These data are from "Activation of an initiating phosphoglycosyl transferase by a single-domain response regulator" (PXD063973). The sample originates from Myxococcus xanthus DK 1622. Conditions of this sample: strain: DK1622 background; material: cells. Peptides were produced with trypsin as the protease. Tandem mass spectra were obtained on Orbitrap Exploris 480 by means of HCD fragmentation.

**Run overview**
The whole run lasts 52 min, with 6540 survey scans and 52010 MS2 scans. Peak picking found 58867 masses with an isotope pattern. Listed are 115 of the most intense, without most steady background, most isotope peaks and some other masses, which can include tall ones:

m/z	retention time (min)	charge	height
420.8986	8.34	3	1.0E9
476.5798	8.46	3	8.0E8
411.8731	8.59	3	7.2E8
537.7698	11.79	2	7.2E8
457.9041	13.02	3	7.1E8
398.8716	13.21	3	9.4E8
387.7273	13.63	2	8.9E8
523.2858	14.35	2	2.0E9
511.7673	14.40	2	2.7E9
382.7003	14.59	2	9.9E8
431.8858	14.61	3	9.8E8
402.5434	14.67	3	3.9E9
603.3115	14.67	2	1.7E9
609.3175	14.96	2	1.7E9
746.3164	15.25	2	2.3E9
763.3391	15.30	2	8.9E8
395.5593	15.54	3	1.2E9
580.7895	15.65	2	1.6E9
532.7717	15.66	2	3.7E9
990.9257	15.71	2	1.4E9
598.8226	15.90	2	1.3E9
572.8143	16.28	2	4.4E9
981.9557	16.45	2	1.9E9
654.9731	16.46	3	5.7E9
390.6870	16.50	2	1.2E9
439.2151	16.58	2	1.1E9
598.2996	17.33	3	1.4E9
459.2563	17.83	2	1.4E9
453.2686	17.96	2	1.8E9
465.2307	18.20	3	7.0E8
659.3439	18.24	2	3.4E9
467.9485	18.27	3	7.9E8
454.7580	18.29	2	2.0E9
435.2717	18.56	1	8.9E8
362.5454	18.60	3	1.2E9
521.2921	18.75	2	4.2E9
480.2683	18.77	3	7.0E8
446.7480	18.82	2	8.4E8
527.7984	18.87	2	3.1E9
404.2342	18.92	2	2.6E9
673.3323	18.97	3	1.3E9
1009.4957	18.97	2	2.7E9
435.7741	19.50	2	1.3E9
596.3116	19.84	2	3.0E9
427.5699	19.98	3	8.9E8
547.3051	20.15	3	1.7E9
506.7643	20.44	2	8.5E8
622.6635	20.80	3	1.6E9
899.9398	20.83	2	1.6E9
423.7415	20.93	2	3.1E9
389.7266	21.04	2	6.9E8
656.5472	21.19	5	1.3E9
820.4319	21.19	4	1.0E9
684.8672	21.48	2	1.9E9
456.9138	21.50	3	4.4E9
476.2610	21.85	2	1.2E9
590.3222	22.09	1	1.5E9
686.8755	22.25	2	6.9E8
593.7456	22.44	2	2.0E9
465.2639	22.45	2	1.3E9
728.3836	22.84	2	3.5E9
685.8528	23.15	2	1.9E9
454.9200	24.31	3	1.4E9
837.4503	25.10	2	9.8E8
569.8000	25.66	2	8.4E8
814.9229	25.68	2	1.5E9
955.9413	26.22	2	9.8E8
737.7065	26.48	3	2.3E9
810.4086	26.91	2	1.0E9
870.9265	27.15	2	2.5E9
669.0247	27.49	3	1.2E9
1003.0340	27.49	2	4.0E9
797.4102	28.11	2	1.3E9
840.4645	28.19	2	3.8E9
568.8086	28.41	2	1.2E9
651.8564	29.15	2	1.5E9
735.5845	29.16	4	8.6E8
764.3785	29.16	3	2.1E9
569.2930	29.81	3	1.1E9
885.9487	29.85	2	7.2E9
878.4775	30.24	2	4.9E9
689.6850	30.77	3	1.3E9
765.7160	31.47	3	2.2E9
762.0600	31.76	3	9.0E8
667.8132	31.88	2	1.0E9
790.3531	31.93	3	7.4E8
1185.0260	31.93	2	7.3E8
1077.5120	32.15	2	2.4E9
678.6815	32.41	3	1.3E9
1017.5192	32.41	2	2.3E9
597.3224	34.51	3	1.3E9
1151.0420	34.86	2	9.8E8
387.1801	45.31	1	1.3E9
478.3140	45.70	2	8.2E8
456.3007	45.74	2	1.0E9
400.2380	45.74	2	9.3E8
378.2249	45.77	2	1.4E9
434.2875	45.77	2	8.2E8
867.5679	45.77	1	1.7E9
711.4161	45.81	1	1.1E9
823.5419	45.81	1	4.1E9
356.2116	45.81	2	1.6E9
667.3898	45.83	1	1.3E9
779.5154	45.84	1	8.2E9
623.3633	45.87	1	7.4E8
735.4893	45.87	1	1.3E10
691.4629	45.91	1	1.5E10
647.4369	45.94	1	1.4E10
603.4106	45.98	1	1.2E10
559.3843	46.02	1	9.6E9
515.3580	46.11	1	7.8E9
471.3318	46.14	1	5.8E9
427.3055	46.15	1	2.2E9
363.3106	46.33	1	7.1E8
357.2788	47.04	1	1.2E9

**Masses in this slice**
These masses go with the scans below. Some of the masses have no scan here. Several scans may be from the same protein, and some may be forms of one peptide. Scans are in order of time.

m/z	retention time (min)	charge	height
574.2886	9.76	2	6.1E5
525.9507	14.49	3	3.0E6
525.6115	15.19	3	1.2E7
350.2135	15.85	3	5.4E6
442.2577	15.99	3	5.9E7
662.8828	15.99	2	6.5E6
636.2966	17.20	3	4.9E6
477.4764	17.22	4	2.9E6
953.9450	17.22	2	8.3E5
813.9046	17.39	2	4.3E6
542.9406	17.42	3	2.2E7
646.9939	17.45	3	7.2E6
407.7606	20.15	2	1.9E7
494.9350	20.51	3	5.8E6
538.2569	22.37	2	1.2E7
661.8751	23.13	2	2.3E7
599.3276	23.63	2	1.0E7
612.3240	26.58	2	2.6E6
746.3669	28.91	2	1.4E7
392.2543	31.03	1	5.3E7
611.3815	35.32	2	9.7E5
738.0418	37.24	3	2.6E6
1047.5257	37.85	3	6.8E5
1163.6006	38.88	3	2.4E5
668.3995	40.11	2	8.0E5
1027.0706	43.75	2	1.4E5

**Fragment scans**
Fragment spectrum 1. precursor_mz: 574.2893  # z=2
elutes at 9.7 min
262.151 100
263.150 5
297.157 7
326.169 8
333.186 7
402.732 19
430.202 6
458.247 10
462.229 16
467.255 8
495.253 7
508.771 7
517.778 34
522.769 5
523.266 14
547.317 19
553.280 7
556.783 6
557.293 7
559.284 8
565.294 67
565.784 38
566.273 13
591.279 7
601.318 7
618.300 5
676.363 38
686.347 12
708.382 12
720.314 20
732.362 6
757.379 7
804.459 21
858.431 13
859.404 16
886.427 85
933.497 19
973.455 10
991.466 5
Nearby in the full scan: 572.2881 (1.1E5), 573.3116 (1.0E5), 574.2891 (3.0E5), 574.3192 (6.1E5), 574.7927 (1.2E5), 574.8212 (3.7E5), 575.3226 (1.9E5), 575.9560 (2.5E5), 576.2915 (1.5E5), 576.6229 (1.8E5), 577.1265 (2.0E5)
Assignments: none made
Proposed peptide: none found
Some peaks fit a peptide that may have been co-isolated: LTEKETLASR (2+), giving y2+ 262.151, y3+ 333.186, y5+ 547.317, b5+ 601.318, y6+ 676.363, y7+ 804.459, y8+ 933.497

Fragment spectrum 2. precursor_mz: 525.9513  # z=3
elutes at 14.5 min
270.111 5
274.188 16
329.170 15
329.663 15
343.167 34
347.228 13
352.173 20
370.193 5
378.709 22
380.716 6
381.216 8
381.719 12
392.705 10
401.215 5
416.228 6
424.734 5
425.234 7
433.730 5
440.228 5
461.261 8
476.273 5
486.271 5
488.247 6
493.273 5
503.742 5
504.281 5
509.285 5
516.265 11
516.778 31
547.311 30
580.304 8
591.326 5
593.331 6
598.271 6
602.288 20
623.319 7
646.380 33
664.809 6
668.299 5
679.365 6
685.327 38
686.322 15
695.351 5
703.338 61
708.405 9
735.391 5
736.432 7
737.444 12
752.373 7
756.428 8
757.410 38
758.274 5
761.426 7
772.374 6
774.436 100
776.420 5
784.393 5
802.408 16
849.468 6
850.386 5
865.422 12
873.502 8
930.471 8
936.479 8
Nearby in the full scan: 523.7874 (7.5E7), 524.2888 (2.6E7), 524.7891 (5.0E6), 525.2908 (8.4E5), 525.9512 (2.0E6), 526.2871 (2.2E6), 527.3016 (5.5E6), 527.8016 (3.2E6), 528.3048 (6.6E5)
Assignments:
- 774.436: y7+
- 703.338: b7+
- 757.410: y7-NH3+
- 685.327: b7-H2O+
- 343.167: b7-H2O++
- 646.380: y6+
- 547.311: y5+
- 352.173: b7++
- 602.288: b6+
- 802.408: b8+
- 347.228: y3+
- 392.705: b8-H2O++
- 873.502: y8+
- 756.428: y7-H2O+
- 930.471: b9+
- 488.247: b5+
- 476.273: y4+
- 784.393: b8-H2O+
- 401.215: b4+
Proposed peptide: KQSGSNTVQVAESIK [almost certain]
From: RND transporter, hydrophobe/amphiphile efflux-1 (HAE1) family (MXAN_2967, Q1D847)

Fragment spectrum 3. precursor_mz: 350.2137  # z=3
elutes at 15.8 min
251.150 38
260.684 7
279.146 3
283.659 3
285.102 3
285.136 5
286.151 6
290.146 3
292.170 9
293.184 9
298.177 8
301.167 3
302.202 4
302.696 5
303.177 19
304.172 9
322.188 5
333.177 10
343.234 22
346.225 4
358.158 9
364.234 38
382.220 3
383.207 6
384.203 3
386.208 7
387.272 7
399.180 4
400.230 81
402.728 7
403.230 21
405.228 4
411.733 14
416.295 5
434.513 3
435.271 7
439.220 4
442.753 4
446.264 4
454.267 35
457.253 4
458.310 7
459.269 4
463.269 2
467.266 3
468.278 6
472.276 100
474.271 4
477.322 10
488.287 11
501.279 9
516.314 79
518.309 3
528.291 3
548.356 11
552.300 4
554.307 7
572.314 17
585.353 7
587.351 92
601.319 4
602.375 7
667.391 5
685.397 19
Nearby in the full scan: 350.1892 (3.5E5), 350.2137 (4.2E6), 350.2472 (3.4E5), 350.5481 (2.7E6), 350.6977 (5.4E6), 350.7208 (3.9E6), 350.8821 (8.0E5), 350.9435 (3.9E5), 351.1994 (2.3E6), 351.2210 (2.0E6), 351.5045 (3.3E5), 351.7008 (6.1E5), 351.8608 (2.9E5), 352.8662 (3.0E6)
Assignments:
- 400.230: y3+
- 364.234: b3+
- 685.397: y6+
- 303.177: y2+
- 572.314: y5+
- 411.733: y7++
- 548.356: b5+
- 477.322: b4+
- 501.279: y4+
- 435.271: internal IHIA
- 554.307: y5-H2O+
- 402.728: y7-H2O++
- 468.278: y8++
- 383.207: y3-NH3+
- 286.151: y2-NH3+
- 667.391: y6-H2O+
- 322.188: internal HIA
- 459.269: y8-H2O++
- 346.225: b3-H2O+
- 382.220: y3-H2O+
Proposed peptide: IIHIATPQR [almost certain]
From: Fatty acid desaturase family protein (MXAN_0317, Q1DFH6)

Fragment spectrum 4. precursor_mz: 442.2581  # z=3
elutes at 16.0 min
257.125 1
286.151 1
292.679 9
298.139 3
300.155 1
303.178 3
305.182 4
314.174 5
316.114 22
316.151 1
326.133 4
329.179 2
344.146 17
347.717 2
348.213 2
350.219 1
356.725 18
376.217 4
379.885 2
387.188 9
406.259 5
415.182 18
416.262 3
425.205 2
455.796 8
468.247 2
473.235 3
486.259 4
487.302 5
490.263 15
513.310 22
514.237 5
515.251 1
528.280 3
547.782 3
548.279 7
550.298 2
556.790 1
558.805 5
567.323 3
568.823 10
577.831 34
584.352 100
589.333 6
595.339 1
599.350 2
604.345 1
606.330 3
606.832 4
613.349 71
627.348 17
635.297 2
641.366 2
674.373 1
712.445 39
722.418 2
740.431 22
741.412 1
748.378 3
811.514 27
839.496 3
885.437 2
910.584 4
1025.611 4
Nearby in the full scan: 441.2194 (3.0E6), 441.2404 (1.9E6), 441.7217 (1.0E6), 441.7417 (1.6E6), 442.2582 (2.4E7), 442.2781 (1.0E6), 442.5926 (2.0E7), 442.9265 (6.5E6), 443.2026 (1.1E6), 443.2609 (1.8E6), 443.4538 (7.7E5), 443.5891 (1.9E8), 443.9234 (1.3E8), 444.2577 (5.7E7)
Assignments:
- 584.352: y5+
- 613.349: y11++
- 712.445: y6+
- 577.831: y10++
- 811.514: y7+
- 513.310: y9++
- 316.114: internal AED
- 356.725: y6++
- 415.182: b4+
- 344.146: internal EDV
- 568.823: y10-H2O++
- 387.188: a4+
- 292.679: y5++
- 455.796: y8++
- 487.302: y4+
- 406.259: y7++
- 314.174: internal DVV
- 326.133: internal EDV-H2O
- 1025.611: y9+
- 910.584: y8+
- 567.323: y5-NH3+
- 303.178: y2+
- 416.262: y3+
- 348.213: y6-NH3++
- 300.155: b3+
- 286.151: y2-NH3+
- 741.412: b7+
- 604.345: y11-H2O++
Proposed peptide: VAEDVVKPALQR [almost certain]
From: RND transporter, hydrophobe/amphiphile efflux-1 (HAE1) family (MXAN_2967, Q1D847)

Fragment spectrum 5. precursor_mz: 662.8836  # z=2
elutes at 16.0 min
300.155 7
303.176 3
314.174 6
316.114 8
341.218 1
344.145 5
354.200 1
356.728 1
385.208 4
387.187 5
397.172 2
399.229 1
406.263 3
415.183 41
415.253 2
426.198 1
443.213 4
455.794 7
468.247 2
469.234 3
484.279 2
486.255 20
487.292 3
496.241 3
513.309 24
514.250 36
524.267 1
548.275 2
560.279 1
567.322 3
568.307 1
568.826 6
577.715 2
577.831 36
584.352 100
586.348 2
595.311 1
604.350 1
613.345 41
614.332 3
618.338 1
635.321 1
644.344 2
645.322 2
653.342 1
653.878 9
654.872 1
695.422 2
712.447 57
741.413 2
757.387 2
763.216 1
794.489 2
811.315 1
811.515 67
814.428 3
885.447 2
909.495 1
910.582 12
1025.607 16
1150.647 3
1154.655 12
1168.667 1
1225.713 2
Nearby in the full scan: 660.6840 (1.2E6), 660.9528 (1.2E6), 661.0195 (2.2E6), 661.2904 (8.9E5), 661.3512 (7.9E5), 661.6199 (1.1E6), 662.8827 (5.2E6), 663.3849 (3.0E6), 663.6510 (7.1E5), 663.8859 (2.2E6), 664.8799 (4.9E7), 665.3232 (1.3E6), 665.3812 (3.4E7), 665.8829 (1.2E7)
Same neutral mass as scan 4, at another charge and at about the same time. The peaks in common include scan 4's y7+, y7++, y8+, y8++, y9+, y9++, y10++ and y11++.
Assignments:
- 584.352: y5+
- 811.515: y7+
- 712.447: y6+
- 415.183: b4+
- 613.345: y11++
- 577.831: y10++
- 514.250: b5+
- 513.309: y9++
- 486.255: a5+
- 1025.607: y9+
- 910.582: y8+
- 1154.655: y10+
- 653.878: prec-H2O++
- 316.114: internal AED
- 300.155: b3+
- 455.794: y8++
- 314.174: internal DVV
- 568.826: y10-H2O++
- 344.145: internal EDV
- 387.187: a4+
- 443.213: internal EDVV
- 496.241: b5-H2O+
- 406.263: y7++
- 487.292: y4+
- 1150.647: b11+
- 303.176: y2+
- 567.322: y5-NH3+
- 695.422: y6-NH3+
- 741.413: b7+
- 397.172: b4-H2O+
- 794.489: y7-NH3+
- 356.728: y6++
- 595.311: b6-H2O+
- 909.495: b9+
- 604.350: y11-H2O++
Proposed peptide: VAEDVVKPALQR [almost certain]
From: RND transporter, hydrophobe/amphiphile efflux-1 (HAE1) family (MXAN_2967, Q1D847)

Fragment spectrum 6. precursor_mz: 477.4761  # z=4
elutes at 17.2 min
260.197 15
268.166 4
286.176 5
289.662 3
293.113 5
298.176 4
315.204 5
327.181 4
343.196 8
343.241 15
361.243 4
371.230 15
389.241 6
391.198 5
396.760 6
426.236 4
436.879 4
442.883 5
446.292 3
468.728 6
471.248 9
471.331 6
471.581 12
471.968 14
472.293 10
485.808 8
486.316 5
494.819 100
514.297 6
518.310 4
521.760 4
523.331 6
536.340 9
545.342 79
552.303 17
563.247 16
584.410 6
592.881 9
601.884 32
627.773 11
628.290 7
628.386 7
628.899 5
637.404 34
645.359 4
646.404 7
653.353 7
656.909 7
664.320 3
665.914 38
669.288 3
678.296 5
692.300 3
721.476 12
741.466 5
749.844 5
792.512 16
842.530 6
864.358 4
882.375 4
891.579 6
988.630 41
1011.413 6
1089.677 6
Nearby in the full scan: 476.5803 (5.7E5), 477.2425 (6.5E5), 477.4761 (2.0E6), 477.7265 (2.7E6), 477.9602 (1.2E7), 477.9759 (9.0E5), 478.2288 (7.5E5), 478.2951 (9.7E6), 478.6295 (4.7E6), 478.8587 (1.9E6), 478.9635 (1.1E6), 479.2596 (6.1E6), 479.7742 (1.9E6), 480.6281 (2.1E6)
Assignments:
- 552.303: y4+
- 563.247: b5+
- 371.230: y3-H2O+
- 260.197: y2+
- 627.773: b11++
- 653.353: y5+
- 389.241: y3+
- 749.844: y13-H2O++
- 391.198: b3+
- 678.296: b12++
- 327.181: y5++
- 669.288: b12-H2O++
Proposed peptide: DKFGDYREGGETYEIK [highly likely]
From: RND transporter, hydrophobe/amphiphile efflux-1 (HAE1) family (MXAN_2967, Q1D847)
Probably mixed in: TGALTPVAHLKPVK (3+), giving b4+ 343.196, y4+ 471.331, y5+ 584.410, y6+ 721.476, y7+ 792.512, y8+ 891.579, y9+ 988.630, y10+ 1089.677

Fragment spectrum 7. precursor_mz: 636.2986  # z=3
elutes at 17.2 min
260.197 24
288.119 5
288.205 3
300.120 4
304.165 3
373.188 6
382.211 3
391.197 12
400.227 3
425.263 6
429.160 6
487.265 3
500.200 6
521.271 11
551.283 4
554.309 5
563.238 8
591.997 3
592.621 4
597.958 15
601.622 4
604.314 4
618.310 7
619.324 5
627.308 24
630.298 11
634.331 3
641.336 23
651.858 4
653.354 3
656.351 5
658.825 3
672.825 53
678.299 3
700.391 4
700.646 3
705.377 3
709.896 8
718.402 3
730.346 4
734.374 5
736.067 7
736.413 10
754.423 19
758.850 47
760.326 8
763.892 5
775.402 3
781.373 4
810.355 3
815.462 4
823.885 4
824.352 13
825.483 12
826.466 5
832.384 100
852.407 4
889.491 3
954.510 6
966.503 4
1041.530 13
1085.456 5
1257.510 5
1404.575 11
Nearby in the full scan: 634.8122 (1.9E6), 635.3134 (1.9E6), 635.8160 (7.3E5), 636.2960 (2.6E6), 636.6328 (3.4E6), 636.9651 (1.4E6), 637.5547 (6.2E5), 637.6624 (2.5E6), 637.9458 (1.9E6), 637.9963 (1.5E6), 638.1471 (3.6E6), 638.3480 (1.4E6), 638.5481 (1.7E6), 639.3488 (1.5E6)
Same neutral mass as scan 6, at another charge and at about the same time. Shared peaks include that scan's b3+, b5+, b12++, y2+ and y5+.
Assignments:
- 832.384: y14++
- 672.825: y11++
- 758.850: y13++
- 260.197: y2+
- 597.958: y15+++
- 824.352: b14++
- 391.197: b3+
- 630.298: prec-H2O+++
- 563.238: b5+
- 373.188: b3-H2O+
- 288.119: internal GET
- 730.346: y12++
- 678.299: b12++
- 653.354: y5+
Proposed peptide: DKFGDYREGGETYEIK [highly likely]
From: RND transporter, hydrophobe/amphiphile efflux-1 (HAE1) family (MXAN_2967, Q1D847)

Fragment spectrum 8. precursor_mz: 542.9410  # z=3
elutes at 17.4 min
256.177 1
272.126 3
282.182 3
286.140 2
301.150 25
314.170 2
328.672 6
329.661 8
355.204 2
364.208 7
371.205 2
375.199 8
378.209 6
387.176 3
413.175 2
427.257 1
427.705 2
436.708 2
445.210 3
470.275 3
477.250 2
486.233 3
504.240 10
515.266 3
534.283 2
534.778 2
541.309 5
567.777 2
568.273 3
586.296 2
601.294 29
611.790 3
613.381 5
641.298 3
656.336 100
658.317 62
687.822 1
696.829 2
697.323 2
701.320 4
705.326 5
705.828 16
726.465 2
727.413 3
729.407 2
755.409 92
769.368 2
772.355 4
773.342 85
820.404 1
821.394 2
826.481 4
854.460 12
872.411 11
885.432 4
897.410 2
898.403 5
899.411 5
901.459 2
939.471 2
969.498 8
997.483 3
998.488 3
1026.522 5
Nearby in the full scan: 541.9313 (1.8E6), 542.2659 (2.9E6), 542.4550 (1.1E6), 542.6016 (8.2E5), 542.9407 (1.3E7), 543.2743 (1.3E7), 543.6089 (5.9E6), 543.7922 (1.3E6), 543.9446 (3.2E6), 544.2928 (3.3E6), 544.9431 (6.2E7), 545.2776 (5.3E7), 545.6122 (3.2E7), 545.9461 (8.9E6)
Assignments:
- 656.336: b6+
- 755.409: b7+
- 773.342: y7+
- 658.317: y6+
- 601.294: y5+
- 301.150: y5++
- 872.411: y8+
- 504.240: y4+
- 375.199: y3+
- 969.498: b9+
- 329.661: y6++
- 378.209: b7++
- 328.672: b6++
- 1026.522: b10+
- 541.309: b5+
- 470.275: b4+
- 486.233: y4-H2O+
- 727.413: a7+
- 387.176: y7++
- 272.126: internal VDG
- 427.705: y8-H2O++
- 436.708: y8++
- 371.205: b3+
- 314.170: internal DVV
- 286.140: internal DVA
- 256.177: b2+
Proposed peptide: VRDVADVVDGPEEAR [almost certain]
From: RND transporter, hydrophobe/amphiphile efflux-1 (HAE1) family (MXAN_2967, Q1D847)

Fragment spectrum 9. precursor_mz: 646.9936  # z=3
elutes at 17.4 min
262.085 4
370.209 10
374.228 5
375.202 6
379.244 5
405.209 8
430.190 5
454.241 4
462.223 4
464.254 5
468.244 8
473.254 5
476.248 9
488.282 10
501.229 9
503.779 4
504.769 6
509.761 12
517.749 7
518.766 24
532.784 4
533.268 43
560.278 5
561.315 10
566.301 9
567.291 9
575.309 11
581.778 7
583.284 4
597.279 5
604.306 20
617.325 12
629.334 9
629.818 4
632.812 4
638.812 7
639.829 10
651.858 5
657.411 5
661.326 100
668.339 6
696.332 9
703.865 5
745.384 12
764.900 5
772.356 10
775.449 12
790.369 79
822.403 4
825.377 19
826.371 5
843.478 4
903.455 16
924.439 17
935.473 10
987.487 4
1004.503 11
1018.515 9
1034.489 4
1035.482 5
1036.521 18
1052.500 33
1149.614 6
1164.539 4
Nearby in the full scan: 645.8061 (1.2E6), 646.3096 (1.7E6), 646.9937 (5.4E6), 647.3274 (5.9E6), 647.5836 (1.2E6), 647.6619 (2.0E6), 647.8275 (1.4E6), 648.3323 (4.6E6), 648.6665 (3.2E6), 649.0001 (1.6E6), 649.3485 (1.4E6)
Assignments:
- 661.326: y7+
- 790.369: y8+
- 533.268: y5+
- 518.766: b9++
- 604.306: y6+
- 1036.521: b9+
- 903.455: y9+
- 509.761: b9-H2O++
- 775.449: b7+
- 575.309: b10++
- 1004.503: y10+
- 639.829: b11++
- 935.473: b8+
- 772.356: y8-H2O+
- 1018.515: b9-H2O+
- 566.301: b10-H2O++
- 476.248: y4+
- 405.209: y3+
- 468.244: b8++
- 668.339: b12++
- 1149.614: b10+
- 703.865: b13++
- 379.244: b3+
- 262.085: internal C[Carbamidomethyl]T
- 1164.539: y11+
- 987.487: y10-NH3+
Proposed peptide: IKHPDAIC[Carbamidomethyl]TLEGAGATER [almost certain]
From: Type 1 encapsulin shell protein EncA (encA, Q1D6H4)
Probably mixed in: RITVDKDNTTIVDGAGGQQEIEAR (4+), giving y3+ 375.202, y4+ 488.282, y5+ 617.325, y6+ 745.384

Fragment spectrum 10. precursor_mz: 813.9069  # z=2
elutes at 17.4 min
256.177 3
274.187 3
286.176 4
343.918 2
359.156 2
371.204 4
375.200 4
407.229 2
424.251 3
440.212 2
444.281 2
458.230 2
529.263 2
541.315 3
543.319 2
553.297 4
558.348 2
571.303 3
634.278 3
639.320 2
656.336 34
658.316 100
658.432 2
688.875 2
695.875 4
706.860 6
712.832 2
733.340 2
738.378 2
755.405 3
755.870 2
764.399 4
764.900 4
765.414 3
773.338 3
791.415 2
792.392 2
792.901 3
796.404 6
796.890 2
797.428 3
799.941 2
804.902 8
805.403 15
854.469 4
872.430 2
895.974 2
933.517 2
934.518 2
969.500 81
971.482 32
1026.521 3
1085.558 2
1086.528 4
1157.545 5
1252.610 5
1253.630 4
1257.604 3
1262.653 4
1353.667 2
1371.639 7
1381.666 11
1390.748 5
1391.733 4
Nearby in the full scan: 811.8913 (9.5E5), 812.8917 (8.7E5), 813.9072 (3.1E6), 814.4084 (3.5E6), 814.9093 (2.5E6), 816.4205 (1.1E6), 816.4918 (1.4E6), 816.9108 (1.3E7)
Same neutral mass as scan 8, at another charge and at about the same time. Recurring here: scan 8's b3+, b6+, b7+, b9+, b10+, y3+, y6+ and y7+.
Assignments:
- 658.316: y6+
- 969.500: b9+
- 656.336: b6+
- 971.482: y9+
- 805.403: prec-H2O++ M+1
- 1381.666: b13+
- 804.902: prec-H2O++
- 1371.639: y13+
- 1252.610: b12+
- 1157.545: y11+
- 371.204: b3+
- 375.200: y3+
- 854.469: b8+
- 256.177: b2+
- 773.338: y7+
- 1026.521: b10+
- 755.405: b7+
- 1353.667: a13+
- 738.378: b7-NH3+
Proposed peptide: VRDVADVVDGPEEAR [almost certain]
From: RND transporter, hydrophobe/amphiphile efflux-1 (HAE1) family (MXAN_2967, Q1D847)

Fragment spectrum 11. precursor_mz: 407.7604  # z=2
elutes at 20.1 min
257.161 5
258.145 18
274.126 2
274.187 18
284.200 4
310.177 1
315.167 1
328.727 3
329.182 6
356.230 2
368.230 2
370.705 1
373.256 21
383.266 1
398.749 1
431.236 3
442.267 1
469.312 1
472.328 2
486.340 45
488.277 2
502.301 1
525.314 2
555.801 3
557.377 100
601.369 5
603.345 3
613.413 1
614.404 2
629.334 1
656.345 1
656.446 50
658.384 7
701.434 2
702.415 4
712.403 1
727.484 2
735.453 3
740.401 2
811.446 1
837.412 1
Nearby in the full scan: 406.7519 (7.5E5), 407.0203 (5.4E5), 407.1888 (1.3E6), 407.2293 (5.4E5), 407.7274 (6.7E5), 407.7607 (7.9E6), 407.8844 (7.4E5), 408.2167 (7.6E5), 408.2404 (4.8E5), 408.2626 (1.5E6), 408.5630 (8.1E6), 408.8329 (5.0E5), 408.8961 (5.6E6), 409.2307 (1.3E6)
Assignments:
- 557.377: y5+
- 656.446: y6+
- 486.340: y4+
- 373.256: y3+
- 258.145: b3+
- 274.187: y2+
- 329.182: b4+
- 257.161: y2-NH3+
- 328.727: y6++
- 727.484: y7+
- 356.230: y3-NH3+
- 442.267: b5+
- 383.266: internal VALV
- 469.312: y4-NH3+
Proposed peptide: SAVALVVR [almost certain]
From: RND transporter, hydrophobe/amphiphile efflux-1 (HAE1) family (MXAN_2967, Q1D847)
Probably mixed in: LGIEAHTLDVR (3+), giving y4+ 502.301, y5+ 603.345, y6+ 740.401, y7+ 811.446

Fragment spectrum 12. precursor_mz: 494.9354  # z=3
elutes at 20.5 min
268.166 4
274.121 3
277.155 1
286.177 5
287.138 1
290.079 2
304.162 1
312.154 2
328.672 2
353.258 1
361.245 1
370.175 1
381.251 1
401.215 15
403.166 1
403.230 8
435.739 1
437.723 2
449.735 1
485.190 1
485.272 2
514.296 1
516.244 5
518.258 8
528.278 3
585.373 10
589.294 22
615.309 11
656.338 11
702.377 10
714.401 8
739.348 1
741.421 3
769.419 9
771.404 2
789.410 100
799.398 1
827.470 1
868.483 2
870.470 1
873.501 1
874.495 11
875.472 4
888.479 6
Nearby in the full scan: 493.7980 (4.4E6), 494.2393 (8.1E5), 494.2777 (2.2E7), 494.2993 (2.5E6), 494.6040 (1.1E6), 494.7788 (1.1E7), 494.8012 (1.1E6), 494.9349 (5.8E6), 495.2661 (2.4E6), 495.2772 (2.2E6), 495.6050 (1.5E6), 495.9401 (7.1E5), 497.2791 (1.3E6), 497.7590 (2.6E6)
Assignments:
- 401.215: y3+
- 615.309: y5+
- 656.338: b5+
- 769.419: b6+
- 516.244: y4+
- 741.421: a6+
- 528.278: b4+
- 328.672: b5++
- 868.483: b7+
- 312.154: internal VDP
- 304.162: y2+
- 827.470: y7+
- 287.138: y2-NH3+
Proposed peptide: EREIQIVVDPER [almost certain]
From: RND transporter, hydrophobe/amphiphile efflux-1 (HAE1) family (MXAN_2967, Q1D847)
Probably mixed in: VVSLADVER (2+), giving b3+ 286.177, y3+ 403.230, y4+ 518.258, y5+ 589.294, y6+ 702.377, y7+ 789.410, y8+ 888.479

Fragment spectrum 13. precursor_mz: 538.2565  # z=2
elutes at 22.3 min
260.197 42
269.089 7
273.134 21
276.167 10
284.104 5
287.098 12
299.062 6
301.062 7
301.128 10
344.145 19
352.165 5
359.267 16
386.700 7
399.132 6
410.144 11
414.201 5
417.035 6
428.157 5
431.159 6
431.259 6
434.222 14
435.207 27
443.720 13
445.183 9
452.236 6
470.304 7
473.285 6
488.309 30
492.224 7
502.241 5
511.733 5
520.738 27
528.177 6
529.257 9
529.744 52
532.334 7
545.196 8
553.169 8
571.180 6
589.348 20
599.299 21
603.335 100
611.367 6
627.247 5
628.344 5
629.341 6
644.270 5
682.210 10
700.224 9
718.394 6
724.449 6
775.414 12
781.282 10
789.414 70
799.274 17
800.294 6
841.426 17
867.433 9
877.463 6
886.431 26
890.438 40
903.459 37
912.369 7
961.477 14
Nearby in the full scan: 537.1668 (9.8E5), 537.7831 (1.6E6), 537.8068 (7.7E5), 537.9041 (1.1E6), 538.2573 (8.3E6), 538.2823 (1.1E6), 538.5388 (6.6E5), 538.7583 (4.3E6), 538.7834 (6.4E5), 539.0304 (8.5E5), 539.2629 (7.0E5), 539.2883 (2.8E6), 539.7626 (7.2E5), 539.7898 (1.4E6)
Assignments:
- 603.335: y5+
- 789.414: y6+
- 529.744: prec-NH3++
- 260.197: y2+
- 903.459: y7+
- 488.309: y4+
- 886.431: y7-NH3+
- 273.134: internal NW-CO
- 344.145: internal DEV
- 359.267: y3+
- 443.720: y7-NH3++
- 287.098: b3+
- 301.128: internal NW
- 700.224: b6-NH3+
- 529.257: prec-H2O++
- 545.196: internal NWDE
- 386.700: y6-NH3++
- 912.369: b8-NH3+
- 269.089: b3-H2O+
- 571.180: b5-NH3+
- 452.236: y7++
- 431.159: internal WDE
Proposed peptide: GDNWDEVIK [almost certain]
From: RND transporter, hydrophobe/amphiphile efflux-1 (HAE1) family (MXAN_2967, Q1D847)

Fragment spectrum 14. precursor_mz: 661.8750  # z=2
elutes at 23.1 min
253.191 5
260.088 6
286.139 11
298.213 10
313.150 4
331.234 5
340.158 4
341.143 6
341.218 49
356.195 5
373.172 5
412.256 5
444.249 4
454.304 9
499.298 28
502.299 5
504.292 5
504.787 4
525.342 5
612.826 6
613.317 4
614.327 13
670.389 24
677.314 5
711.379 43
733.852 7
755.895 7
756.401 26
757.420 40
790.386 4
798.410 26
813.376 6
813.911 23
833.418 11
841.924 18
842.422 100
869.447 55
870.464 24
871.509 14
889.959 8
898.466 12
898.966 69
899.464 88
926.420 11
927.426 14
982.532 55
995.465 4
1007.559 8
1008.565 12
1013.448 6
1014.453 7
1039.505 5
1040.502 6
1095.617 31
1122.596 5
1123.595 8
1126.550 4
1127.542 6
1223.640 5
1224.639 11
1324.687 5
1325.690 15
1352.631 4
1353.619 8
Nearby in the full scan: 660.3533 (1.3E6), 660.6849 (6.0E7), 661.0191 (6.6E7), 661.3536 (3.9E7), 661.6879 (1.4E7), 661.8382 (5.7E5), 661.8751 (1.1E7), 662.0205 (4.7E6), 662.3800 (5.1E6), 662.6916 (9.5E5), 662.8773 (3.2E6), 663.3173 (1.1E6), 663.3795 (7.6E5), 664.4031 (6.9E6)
Assignments:
- 869.447: y9+
- 982.532: y10+
- 341.218: b3+
- 711.379: y7+
- 1095.617: y11+
- 499.298: y5+
- 798.410: y8+
- 614.327: y6+
- 298.213: internal IIA
- 454.304: b4+
- 341.143: internal PN[Deamidated]GA
- 356.195: y7++
- 525.342: b5+
Proposed peptide: NIIIASPN[Deamidated]GAPVR [almost certain]
From: RND transporter, hydrophobe/amphiphile efflux-1 (HAE1) family (MXAN_2967, Q1D847)

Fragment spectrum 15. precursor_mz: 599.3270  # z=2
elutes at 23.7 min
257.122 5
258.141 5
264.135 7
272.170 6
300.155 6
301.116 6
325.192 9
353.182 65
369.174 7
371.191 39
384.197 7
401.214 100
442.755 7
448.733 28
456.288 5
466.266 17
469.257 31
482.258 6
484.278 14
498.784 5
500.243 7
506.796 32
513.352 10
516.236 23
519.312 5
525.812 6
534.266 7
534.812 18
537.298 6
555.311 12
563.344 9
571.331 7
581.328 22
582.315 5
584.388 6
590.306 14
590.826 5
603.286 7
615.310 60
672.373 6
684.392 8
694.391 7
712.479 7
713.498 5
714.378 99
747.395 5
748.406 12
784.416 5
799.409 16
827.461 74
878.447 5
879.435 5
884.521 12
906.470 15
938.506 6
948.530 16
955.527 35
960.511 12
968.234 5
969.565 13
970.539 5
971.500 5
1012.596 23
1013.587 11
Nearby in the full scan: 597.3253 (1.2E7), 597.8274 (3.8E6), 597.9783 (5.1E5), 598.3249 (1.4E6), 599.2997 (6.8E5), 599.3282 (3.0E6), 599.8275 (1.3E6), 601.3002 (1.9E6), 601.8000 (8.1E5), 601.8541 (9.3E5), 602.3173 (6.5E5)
Against scan 12, this peptide measures about 285.14 Da lighter. Shared peaks include scan 12's y3+, y4+, y5+ and y7+. Shifted by that mass: that scan's b5+ to 371.191 (b3+ here), b6+ to 484.278 (b4+ here).
Assignments:
- 401.214: y3+
- 714.378: y6+
- 827.461: y7+
- 353.182: b3-H2O+
- 615.310: y5+
- 371.191: b3+
- 955.527: y8+
- 469.257: y8-H2O++
- 516.236: y4+
- 534.812: y9++
- 466.266: b4-H2O+
- 484.278: b4+
- 938.506: y8-NH3+
Proposed peptide: EIQIVVDPER [almost certain]
From: RND transporter, hydrophobe/amphiphile efflux-1 (HAE1) family (MXAN_2967, Q1D847)

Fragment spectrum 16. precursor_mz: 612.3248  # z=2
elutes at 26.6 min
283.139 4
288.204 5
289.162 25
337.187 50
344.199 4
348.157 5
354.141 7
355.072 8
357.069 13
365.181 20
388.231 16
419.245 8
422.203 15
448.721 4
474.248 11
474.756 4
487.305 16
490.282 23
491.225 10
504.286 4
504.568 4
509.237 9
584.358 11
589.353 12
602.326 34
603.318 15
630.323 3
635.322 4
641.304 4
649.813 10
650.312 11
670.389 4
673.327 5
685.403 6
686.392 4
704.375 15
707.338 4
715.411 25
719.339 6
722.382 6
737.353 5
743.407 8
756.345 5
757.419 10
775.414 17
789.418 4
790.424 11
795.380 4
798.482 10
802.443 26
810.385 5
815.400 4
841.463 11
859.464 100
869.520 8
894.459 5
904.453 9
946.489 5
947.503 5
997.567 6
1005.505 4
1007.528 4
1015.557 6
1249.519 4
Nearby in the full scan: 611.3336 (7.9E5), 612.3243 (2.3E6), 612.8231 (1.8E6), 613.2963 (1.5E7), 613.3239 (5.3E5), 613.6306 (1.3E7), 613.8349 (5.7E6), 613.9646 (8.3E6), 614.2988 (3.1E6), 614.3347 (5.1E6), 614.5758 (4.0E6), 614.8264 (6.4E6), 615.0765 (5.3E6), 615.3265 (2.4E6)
Assignments:
- 859.464: y9+
- 337.187: a4+
- 602.326: y6+
- 802.443: y8+
- 715.411: y7+
- 289.162: y3+
- 365.181: b4+
- 487.305: y5+
- 388.231: y4+
- 422.203: b5+
- 603.318: prec-H2O++
- 841.463: y9-H2O+
- 491.225: b6-H2O+
- 509.237: b6+
- 719.339: b8-H2O+
- 1015.557: y11+
- 348.157: b4-NH3+
- 737.353: b8+
Proposed peptide: [Gln->pyro-Glu]-QPGVGSIDVVGGR [almost certain]
From: RND transporter, hydrophobe/amphiphile efflux-1 (HAE1) family (MXAN_2967, Q1D847)
Probably mixed in: TSTGFGPGGATEADVALMR (3+), giving y3+ 419.245, y4+ 490.282, y5+ 589.353, y6+ 704.375, y7+ 775.414, y8+ 904.453, y9+ 1005.505

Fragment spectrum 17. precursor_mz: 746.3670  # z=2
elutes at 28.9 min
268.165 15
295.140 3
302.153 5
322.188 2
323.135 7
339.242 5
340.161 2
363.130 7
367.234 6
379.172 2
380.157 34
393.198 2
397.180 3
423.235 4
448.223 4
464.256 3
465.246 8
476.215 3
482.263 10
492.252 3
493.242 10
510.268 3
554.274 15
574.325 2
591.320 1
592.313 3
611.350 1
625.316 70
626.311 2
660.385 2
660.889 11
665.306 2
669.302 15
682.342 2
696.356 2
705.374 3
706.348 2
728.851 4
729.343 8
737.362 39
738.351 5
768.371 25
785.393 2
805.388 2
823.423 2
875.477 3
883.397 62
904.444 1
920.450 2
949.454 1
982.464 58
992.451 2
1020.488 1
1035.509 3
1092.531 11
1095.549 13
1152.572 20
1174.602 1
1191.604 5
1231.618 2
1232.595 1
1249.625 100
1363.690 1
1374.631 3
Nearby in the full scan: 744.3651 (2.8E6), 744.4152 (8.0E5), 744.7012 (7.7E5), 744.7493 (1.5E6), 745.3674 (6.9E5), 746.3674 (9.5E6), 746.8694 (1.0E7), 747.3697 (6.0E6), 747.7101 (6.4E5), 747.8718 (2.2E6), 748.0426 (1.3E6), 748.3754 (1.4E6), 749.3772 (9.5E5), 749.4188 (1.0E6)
Assignments:
- 1249.625: y11+
- 625.316: y11++
- 883.397: y7+
- 982.464: y8+
- 737.362: prec-H2O++
- 380.157: b4-NH3+
- 768.371: y6+
- 1152.572: y10+
- 554.274: y4+
- 268.165: internal PGL
- 669.302: y5+
- 1095.549: y9+
- 493.242: b5-NH3+
- 482.263: internal PGLVD
- 323.135: b3-NH3+
- 367.234: internal PGLV
- 423.235: y3+
- 492.252: b5-H2O+
- 592.313: b6-NH3+
- 510.268: b5+
- 397.180: b4+
- 322.188: y2+
- 379.172: b4-H2O+
- 340.161: b3+
- 706.348: b7-H2O+
- 682.342: y12++
- 1231.618: y11-H2O+
- 920.450: b9-H2O+
- 823.423: b8+
- 591.320: b6-H2O+
- 1232.595: y11-NH3+
Proposed peptide: QNPGLVDVDMTFR [almost certain]
From: RND transporter, hydrophobe/amphiphile efflux-1 (HAE1) family (MXAN_2967, Q1D847)
Probably mixed in: MAVVGC[Carbamidomethyl]GLMGSALAR (2+), giving b3+ 302.153, y7+ 705.374, y9+ 875.477, y10+ 1035.509, y11+ 1092.531, y12+ 1191.604

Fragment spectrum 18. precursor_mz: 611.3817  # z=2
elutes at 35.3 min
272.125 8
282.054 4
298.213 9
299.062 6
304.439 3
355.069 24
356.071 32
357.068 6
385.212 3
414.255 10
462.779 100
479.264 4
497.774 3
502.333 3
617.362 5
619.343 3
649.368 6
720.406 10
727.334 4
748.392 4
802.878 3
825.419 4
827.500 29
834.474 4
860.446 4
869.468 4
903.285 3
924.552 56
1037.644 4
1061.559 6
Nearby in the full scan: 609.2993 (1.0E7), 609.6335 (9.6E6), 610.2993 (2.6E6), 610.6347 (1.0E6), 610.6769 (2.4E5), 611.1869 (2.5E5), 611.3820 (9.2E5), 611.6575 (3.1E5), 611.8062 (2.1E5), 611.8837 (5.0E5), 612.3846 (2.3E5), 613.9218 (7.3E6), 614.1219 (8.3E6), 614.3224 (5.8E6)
Assignments:
- 462.779: y8++
- 924.552: y8+
- 827.500: y7+
- 414.255: y7++
- 298.213: b3+
- 617.362: y5+
- 1037.644: y9+
- 502.333: y4+
Proposed peptide: AILPPIDLTIR [almost certain]
From: Cation ABC transporter, ATP-binding protein (MXAN_2949, Q1D864)

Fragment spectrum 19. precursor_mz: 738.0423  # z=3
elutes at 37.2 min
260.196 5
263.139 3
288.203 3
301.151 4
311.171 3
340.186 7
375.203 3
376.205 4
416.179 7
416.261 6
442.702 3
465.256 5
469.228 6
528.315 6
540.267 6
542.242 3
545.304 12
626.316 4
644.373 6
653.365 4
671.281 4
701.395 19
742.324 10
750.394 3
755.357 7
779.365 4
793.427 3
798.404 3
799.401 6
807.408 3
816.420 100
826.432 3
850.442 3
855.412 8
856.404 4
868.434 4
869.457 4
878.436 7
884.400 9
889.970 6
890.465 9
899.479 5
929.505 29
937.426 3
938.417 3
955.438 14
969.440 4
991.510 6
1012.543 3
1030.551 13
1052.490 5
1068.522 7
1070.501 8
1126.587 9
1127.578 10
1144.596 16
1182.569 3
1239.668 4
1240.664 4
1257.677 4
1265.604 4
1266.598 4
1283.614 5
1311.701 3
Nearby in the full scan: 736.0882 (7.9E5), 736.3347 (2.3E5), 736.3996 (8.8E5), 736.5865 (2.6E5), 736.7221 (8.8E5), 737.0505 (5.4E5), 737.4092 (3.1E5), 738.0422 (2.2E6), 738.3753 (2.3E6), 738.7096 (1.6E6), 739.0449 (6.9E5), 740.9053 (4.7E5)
Assignments:
- 816.420: y7+
- 929.505: y8+
- 701.395: y6+
- 1144.596: y10+
- 955.438: b9+
- 1030.551: y9+
- 545.304: y4+
- 1127.578: y10-NH3+
- 890.465: y16-NH3++
- 1126.587: y10-H2O+
- 884.400: b8+
- 1068.522: b10+
- 340.186: internal PLE
- 416.179: b4+
- 755.357: b7+
- 469.228: internal PLEE
- 540.267: internal PLEEA
- 889.970: y16-H2O++
- 644.373: y5+
- 416.261: y3+
- 799.401: y7-NH3+
- 465.256: y8++
- 1283.614: b12+
- 1240.664: y11-NH3+
- 1239.668: y11-H2O+
- 1257.677: y11+
- 626.316: b6+
- 1266.598: b12-H2O+ M+1
- 1265.604: b12-H2O+
- 856.404: a8+
- 301.151: b3+
- 288.203: y2+
- 1311.701: y12-NH3+
- 850.442: y15++
- 1012.543: y9-H2O+
- 937.426: b9-H2O+
- 798.404: y7-H2O+
- 1182.569: b11+
- 938.417: b9-NH3+
Proposed peptide: NVSDPLEEALNTLN[Deamidated]GVEQLR [almost certain]
From: RND transporter, hydrophobe/amphiphile efflux-1 (HAE1) family (MXAN_2967, Q1D847)

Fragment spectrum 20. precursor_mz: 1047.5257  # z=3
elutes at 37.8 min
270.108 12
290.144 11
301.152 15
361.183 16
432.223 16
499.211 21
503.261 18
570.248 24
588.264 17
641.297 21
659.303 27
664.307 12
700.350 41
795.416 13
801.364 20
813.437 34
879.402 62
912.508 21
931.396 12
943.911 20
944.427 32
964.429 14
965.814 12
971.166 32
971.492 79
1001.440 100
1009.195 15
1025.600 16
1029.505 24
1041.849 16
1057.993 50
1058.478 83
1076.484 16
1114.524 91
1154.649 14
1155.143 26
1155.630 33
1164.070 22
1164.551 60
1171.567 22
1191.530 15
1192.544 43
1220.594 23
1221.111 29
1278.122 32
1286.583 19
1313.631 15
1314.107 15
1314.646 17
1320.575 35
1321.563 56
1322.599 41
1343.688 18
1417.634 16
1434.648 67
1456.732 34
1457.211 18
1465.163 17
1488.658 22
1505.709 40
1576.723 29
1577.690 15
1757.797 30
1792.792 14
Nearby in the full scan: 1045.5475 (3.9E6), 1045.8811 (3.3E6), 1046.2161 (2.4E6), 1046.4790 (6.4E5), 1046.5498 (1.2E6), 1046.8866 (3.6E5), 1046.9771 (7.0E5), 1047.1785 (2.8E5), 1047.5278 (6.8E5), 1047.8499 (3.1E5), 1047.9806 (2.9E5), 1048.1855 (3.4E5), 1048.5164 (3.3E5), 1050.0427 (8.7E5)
Assignments:
- 1001.440: y8+
- 1114.524: y20++
- 879.402: y16++
- 1057.993: y19++
- 700.350: b7+
- 813.437: b8+
- 1278.122: y23++
- 1757.797: y16+
- 1220.594: y22++
- 1171.567: y10+
- 1488.658: y13+
- 1164.070: y21++
- 912.508: b9+
- 943.911: y17++
- 801.364: y6+
- 1286.583: y11+
- 1025.600: b10+
- 1417.634: y12+
- 1313.631: y24++
- 795.416: b8-H2O+
- 664.307: y5+
Proposed peptide: LVATEADLVLLDEPTAAMDAVAEHETMQR as its M+1 isotope [highly likely]
From: Cation ABC transporter, ATP-binding protein (MXAN_2949, Q1D864)

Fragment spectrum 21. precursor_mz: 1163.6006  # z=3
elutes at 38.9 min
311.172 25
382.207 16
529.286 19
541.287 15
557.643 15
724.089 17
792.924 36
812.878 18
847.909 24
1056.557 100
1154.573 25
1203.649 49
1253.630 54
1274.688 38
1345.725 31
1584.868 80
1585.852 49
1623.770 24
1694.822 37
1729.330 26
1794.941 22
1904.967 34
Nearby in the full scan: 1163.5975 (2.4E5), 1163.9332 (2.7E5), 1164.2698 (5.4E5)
Assignments:
- 1056.557: y10+
- 1584.868: y16+
- 1253.630: b12+
- 1203.649: y11+
- 1274.688: y12+
- 1694.822: b17+
- 792.924: y16++
- 1904.967: b19+
- 1345.725: y13+
- 311.172: internal PAAA
- 1154.573: b11+
- 1623.770: b16+
- 847.909: b17++
- 1794.941: y18+
Proposed peptide: LANLGNAHYEAVGPTDAPLPAAAAFPAELAALSER [highly likely]
From: OTU domain-containing protein (MXAN_5456, Q1D174)

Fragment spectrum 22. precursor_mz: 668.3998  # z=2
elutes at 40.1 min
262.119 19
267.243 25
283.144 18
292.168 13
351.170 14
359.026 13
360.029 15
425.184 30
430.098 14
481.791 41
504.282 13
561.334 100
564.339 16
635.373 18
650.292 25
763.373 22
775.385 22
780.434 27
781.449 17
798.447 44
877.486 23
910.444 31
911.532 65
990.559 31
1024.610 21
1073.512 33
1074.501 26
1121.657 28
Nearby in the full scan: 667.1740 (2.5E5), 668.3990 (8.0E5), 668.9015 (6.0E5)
Assignments:
- 561.334: y9++
- 911.532: y7+
- 798.447: y6+
- 1121.657: y9+
- 780.434: y6-H2O+
- 1024.610: y8+
- 635.373: y5+
- 504.282: internal KDFL
Proposed peptide: TIPIIYKDFLL [almost certain]
From: Type 1 encapsulin shell protein EncA (encA, Q1D6H4)

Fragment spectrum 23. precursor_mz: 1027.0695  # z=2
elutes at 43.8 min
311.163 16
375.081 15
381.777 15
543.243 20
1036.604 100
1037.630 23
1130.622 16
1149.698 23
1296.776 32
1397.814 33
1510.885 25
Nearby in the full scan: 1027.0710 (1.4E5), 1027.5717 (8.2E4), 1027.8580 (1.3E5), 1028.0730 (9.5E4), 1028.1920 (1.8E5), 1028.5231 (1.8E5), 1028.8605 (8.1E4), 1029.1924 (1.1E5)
Assignments:
- 1036.604: y10+
- 1397.814: y13+
- 1296.776: y12+
- 1510.885: y14+
- 1149.698: y11+
- 543.243: b5+
Proposed peptide: LDGEQLTFLPLAEAIGLPR [highly likely]
From: histidine kinase (cheA4, Q1D8X0)

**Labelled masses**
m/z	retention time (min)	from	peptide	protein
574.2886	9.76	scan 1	unlabelled	-
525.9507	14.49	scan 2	KQSGSNTVQVAESIK	RND transporter, hydrophobe/amphiphile efflux-1 (HAE1) family (Q1D847)
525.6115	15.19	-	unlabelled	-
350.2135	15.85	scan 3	IIHIATPQR	Fatty acid desaturase family protein (Q1DFH6)
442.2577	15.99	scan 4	VAEDVVKPALQR	RND transporter, hydrophobe/amphiphile efflux-1 (HAE1) family (Q1D847)
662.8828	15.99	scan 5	VAEDVVKPALQR	RND transporter, hydrophobe/amphiphile efflux-1 (HAE1) family (Q1D847)
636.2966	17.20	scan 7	DKFGDYREGGETYEIK	RND transporter, hydrophobe/amphiphile efflux-1 (HAE1) family (Q1D847)
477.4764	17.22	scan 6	DKFGDYREGGETYEIK	RND transporter, hydrophobe/amphiphile efflux-1 (HAE1) family (Q1D847)
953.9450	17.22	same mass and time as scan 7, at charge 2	DKFGDYREGGETYEIK	RND transporter, hydrophobe/amphiphile efflux-1 (HAE1) family (Q1D847)
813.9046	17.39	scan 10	VRDVADVVDGPEEAR	RND transporter, hydrophobe/amphiphile efflux-1 (HAE1) family (Q1D847)
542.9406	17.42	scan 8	VRDVADVVDGPEEAR	RND transporter, hydrophobe/amphiphile efflux-1 (HAE1) family (Q1D847)
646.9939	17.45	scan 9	IKHPDAIC[Carbamidomethyl]TLEGAGATER	encA
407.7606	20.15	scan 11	SAVALVVR	RND transporter, hydrophobe/amphiphile efflux-1 (HAE1) family (Q1D847)
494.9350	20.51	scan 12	EREIQIVVDPER	RND transporter, hydrophobe/amphiphile efflux-1 (HAE1) family (Q1D847)
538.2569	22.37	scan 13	GDNWDEVIK	RND transporter, hydrophobe/amphiphile efflux-1 (HAE1) family (Q1D847)
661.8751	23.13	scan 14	NIIIASPN[Deamidated]GAPVR	RND transporter, hydrophobe/amphiphile efflux-1 (HAE1) family (Q1D847)
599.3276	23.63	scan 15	EIQIVVDPER	RND transporter, hydrophobe/amphiphile efflux-1 (HAE1) family (Q1D847)
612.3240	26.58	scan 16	[Gln->pyro-Glu]-QPGVGSIDVVGGR	RND transporter, hydrophobe/amphiphile efflux-1 (HAE1) family (Q1D847)
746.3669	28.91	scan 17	QNPGLVDVDMTFR	RND transporter, hydrophobe/amphiphile efflux-1 (HAE1) family (Q1D847)
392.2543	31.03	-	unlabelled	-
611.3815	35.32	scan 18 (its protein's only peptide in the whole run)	AILPPIDLTIR	Cation ABC transporter, ATP-binding protein (Q1D864) (rests on one peptide)
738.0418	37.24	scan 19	NVSDPLEEALNTLN[Deamidated]GVEQLR	RND transporter, hydrophobe/amphiphile efflux-1 (HAE1) family (Q1D847)
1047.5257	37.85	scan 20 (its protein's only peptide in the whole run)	LVATEADLVLLDEPTAAMDAVAEHETMQR as its M+1 isotope	Cation ABC transporter, ATP-binding protein (Q1D864) (rests on one peptide)
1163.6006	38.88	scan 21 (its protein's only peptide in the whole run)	LANLGNAHYEAVGPTDAPLPAAAAFPAELAALSER	OTU domain-containing protein (Q1D174) (rests on one peptide)
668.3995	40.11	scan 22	TIPIIYKDFLL	encA
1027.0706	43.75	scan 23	LDGEQLTFLPLAEAIGLPR	cheA4

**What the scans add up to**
- Scans 2, 4, 5, 6, 7, 8, 10, 11, 12, 13, 14, 15, 16, 17 and 19: 12 peptides of RND transporter, hydrophobe/amphiphile efflux-1 (HAE1) family (MXAN_2967, Q1D847). These scans cover residues 60-79, 153-189, 239-266, 275-297, 664-672, 683-695 and 731-746 of its 1046 residues.
- Scans 9 and 22: 2 peptides of Type 1 encapsulin shell protein EncA (encA, Q1D6H4). These scans cover residues 84-94 and 269-286 of its 287 residues.
- Scans 18 and 20: 2 peptides of Cation ABC transporter, ATP-binding protein (MXAN_2949, Q1D864). These scans cover residues 37-47 and 166-194 of its 270 residues.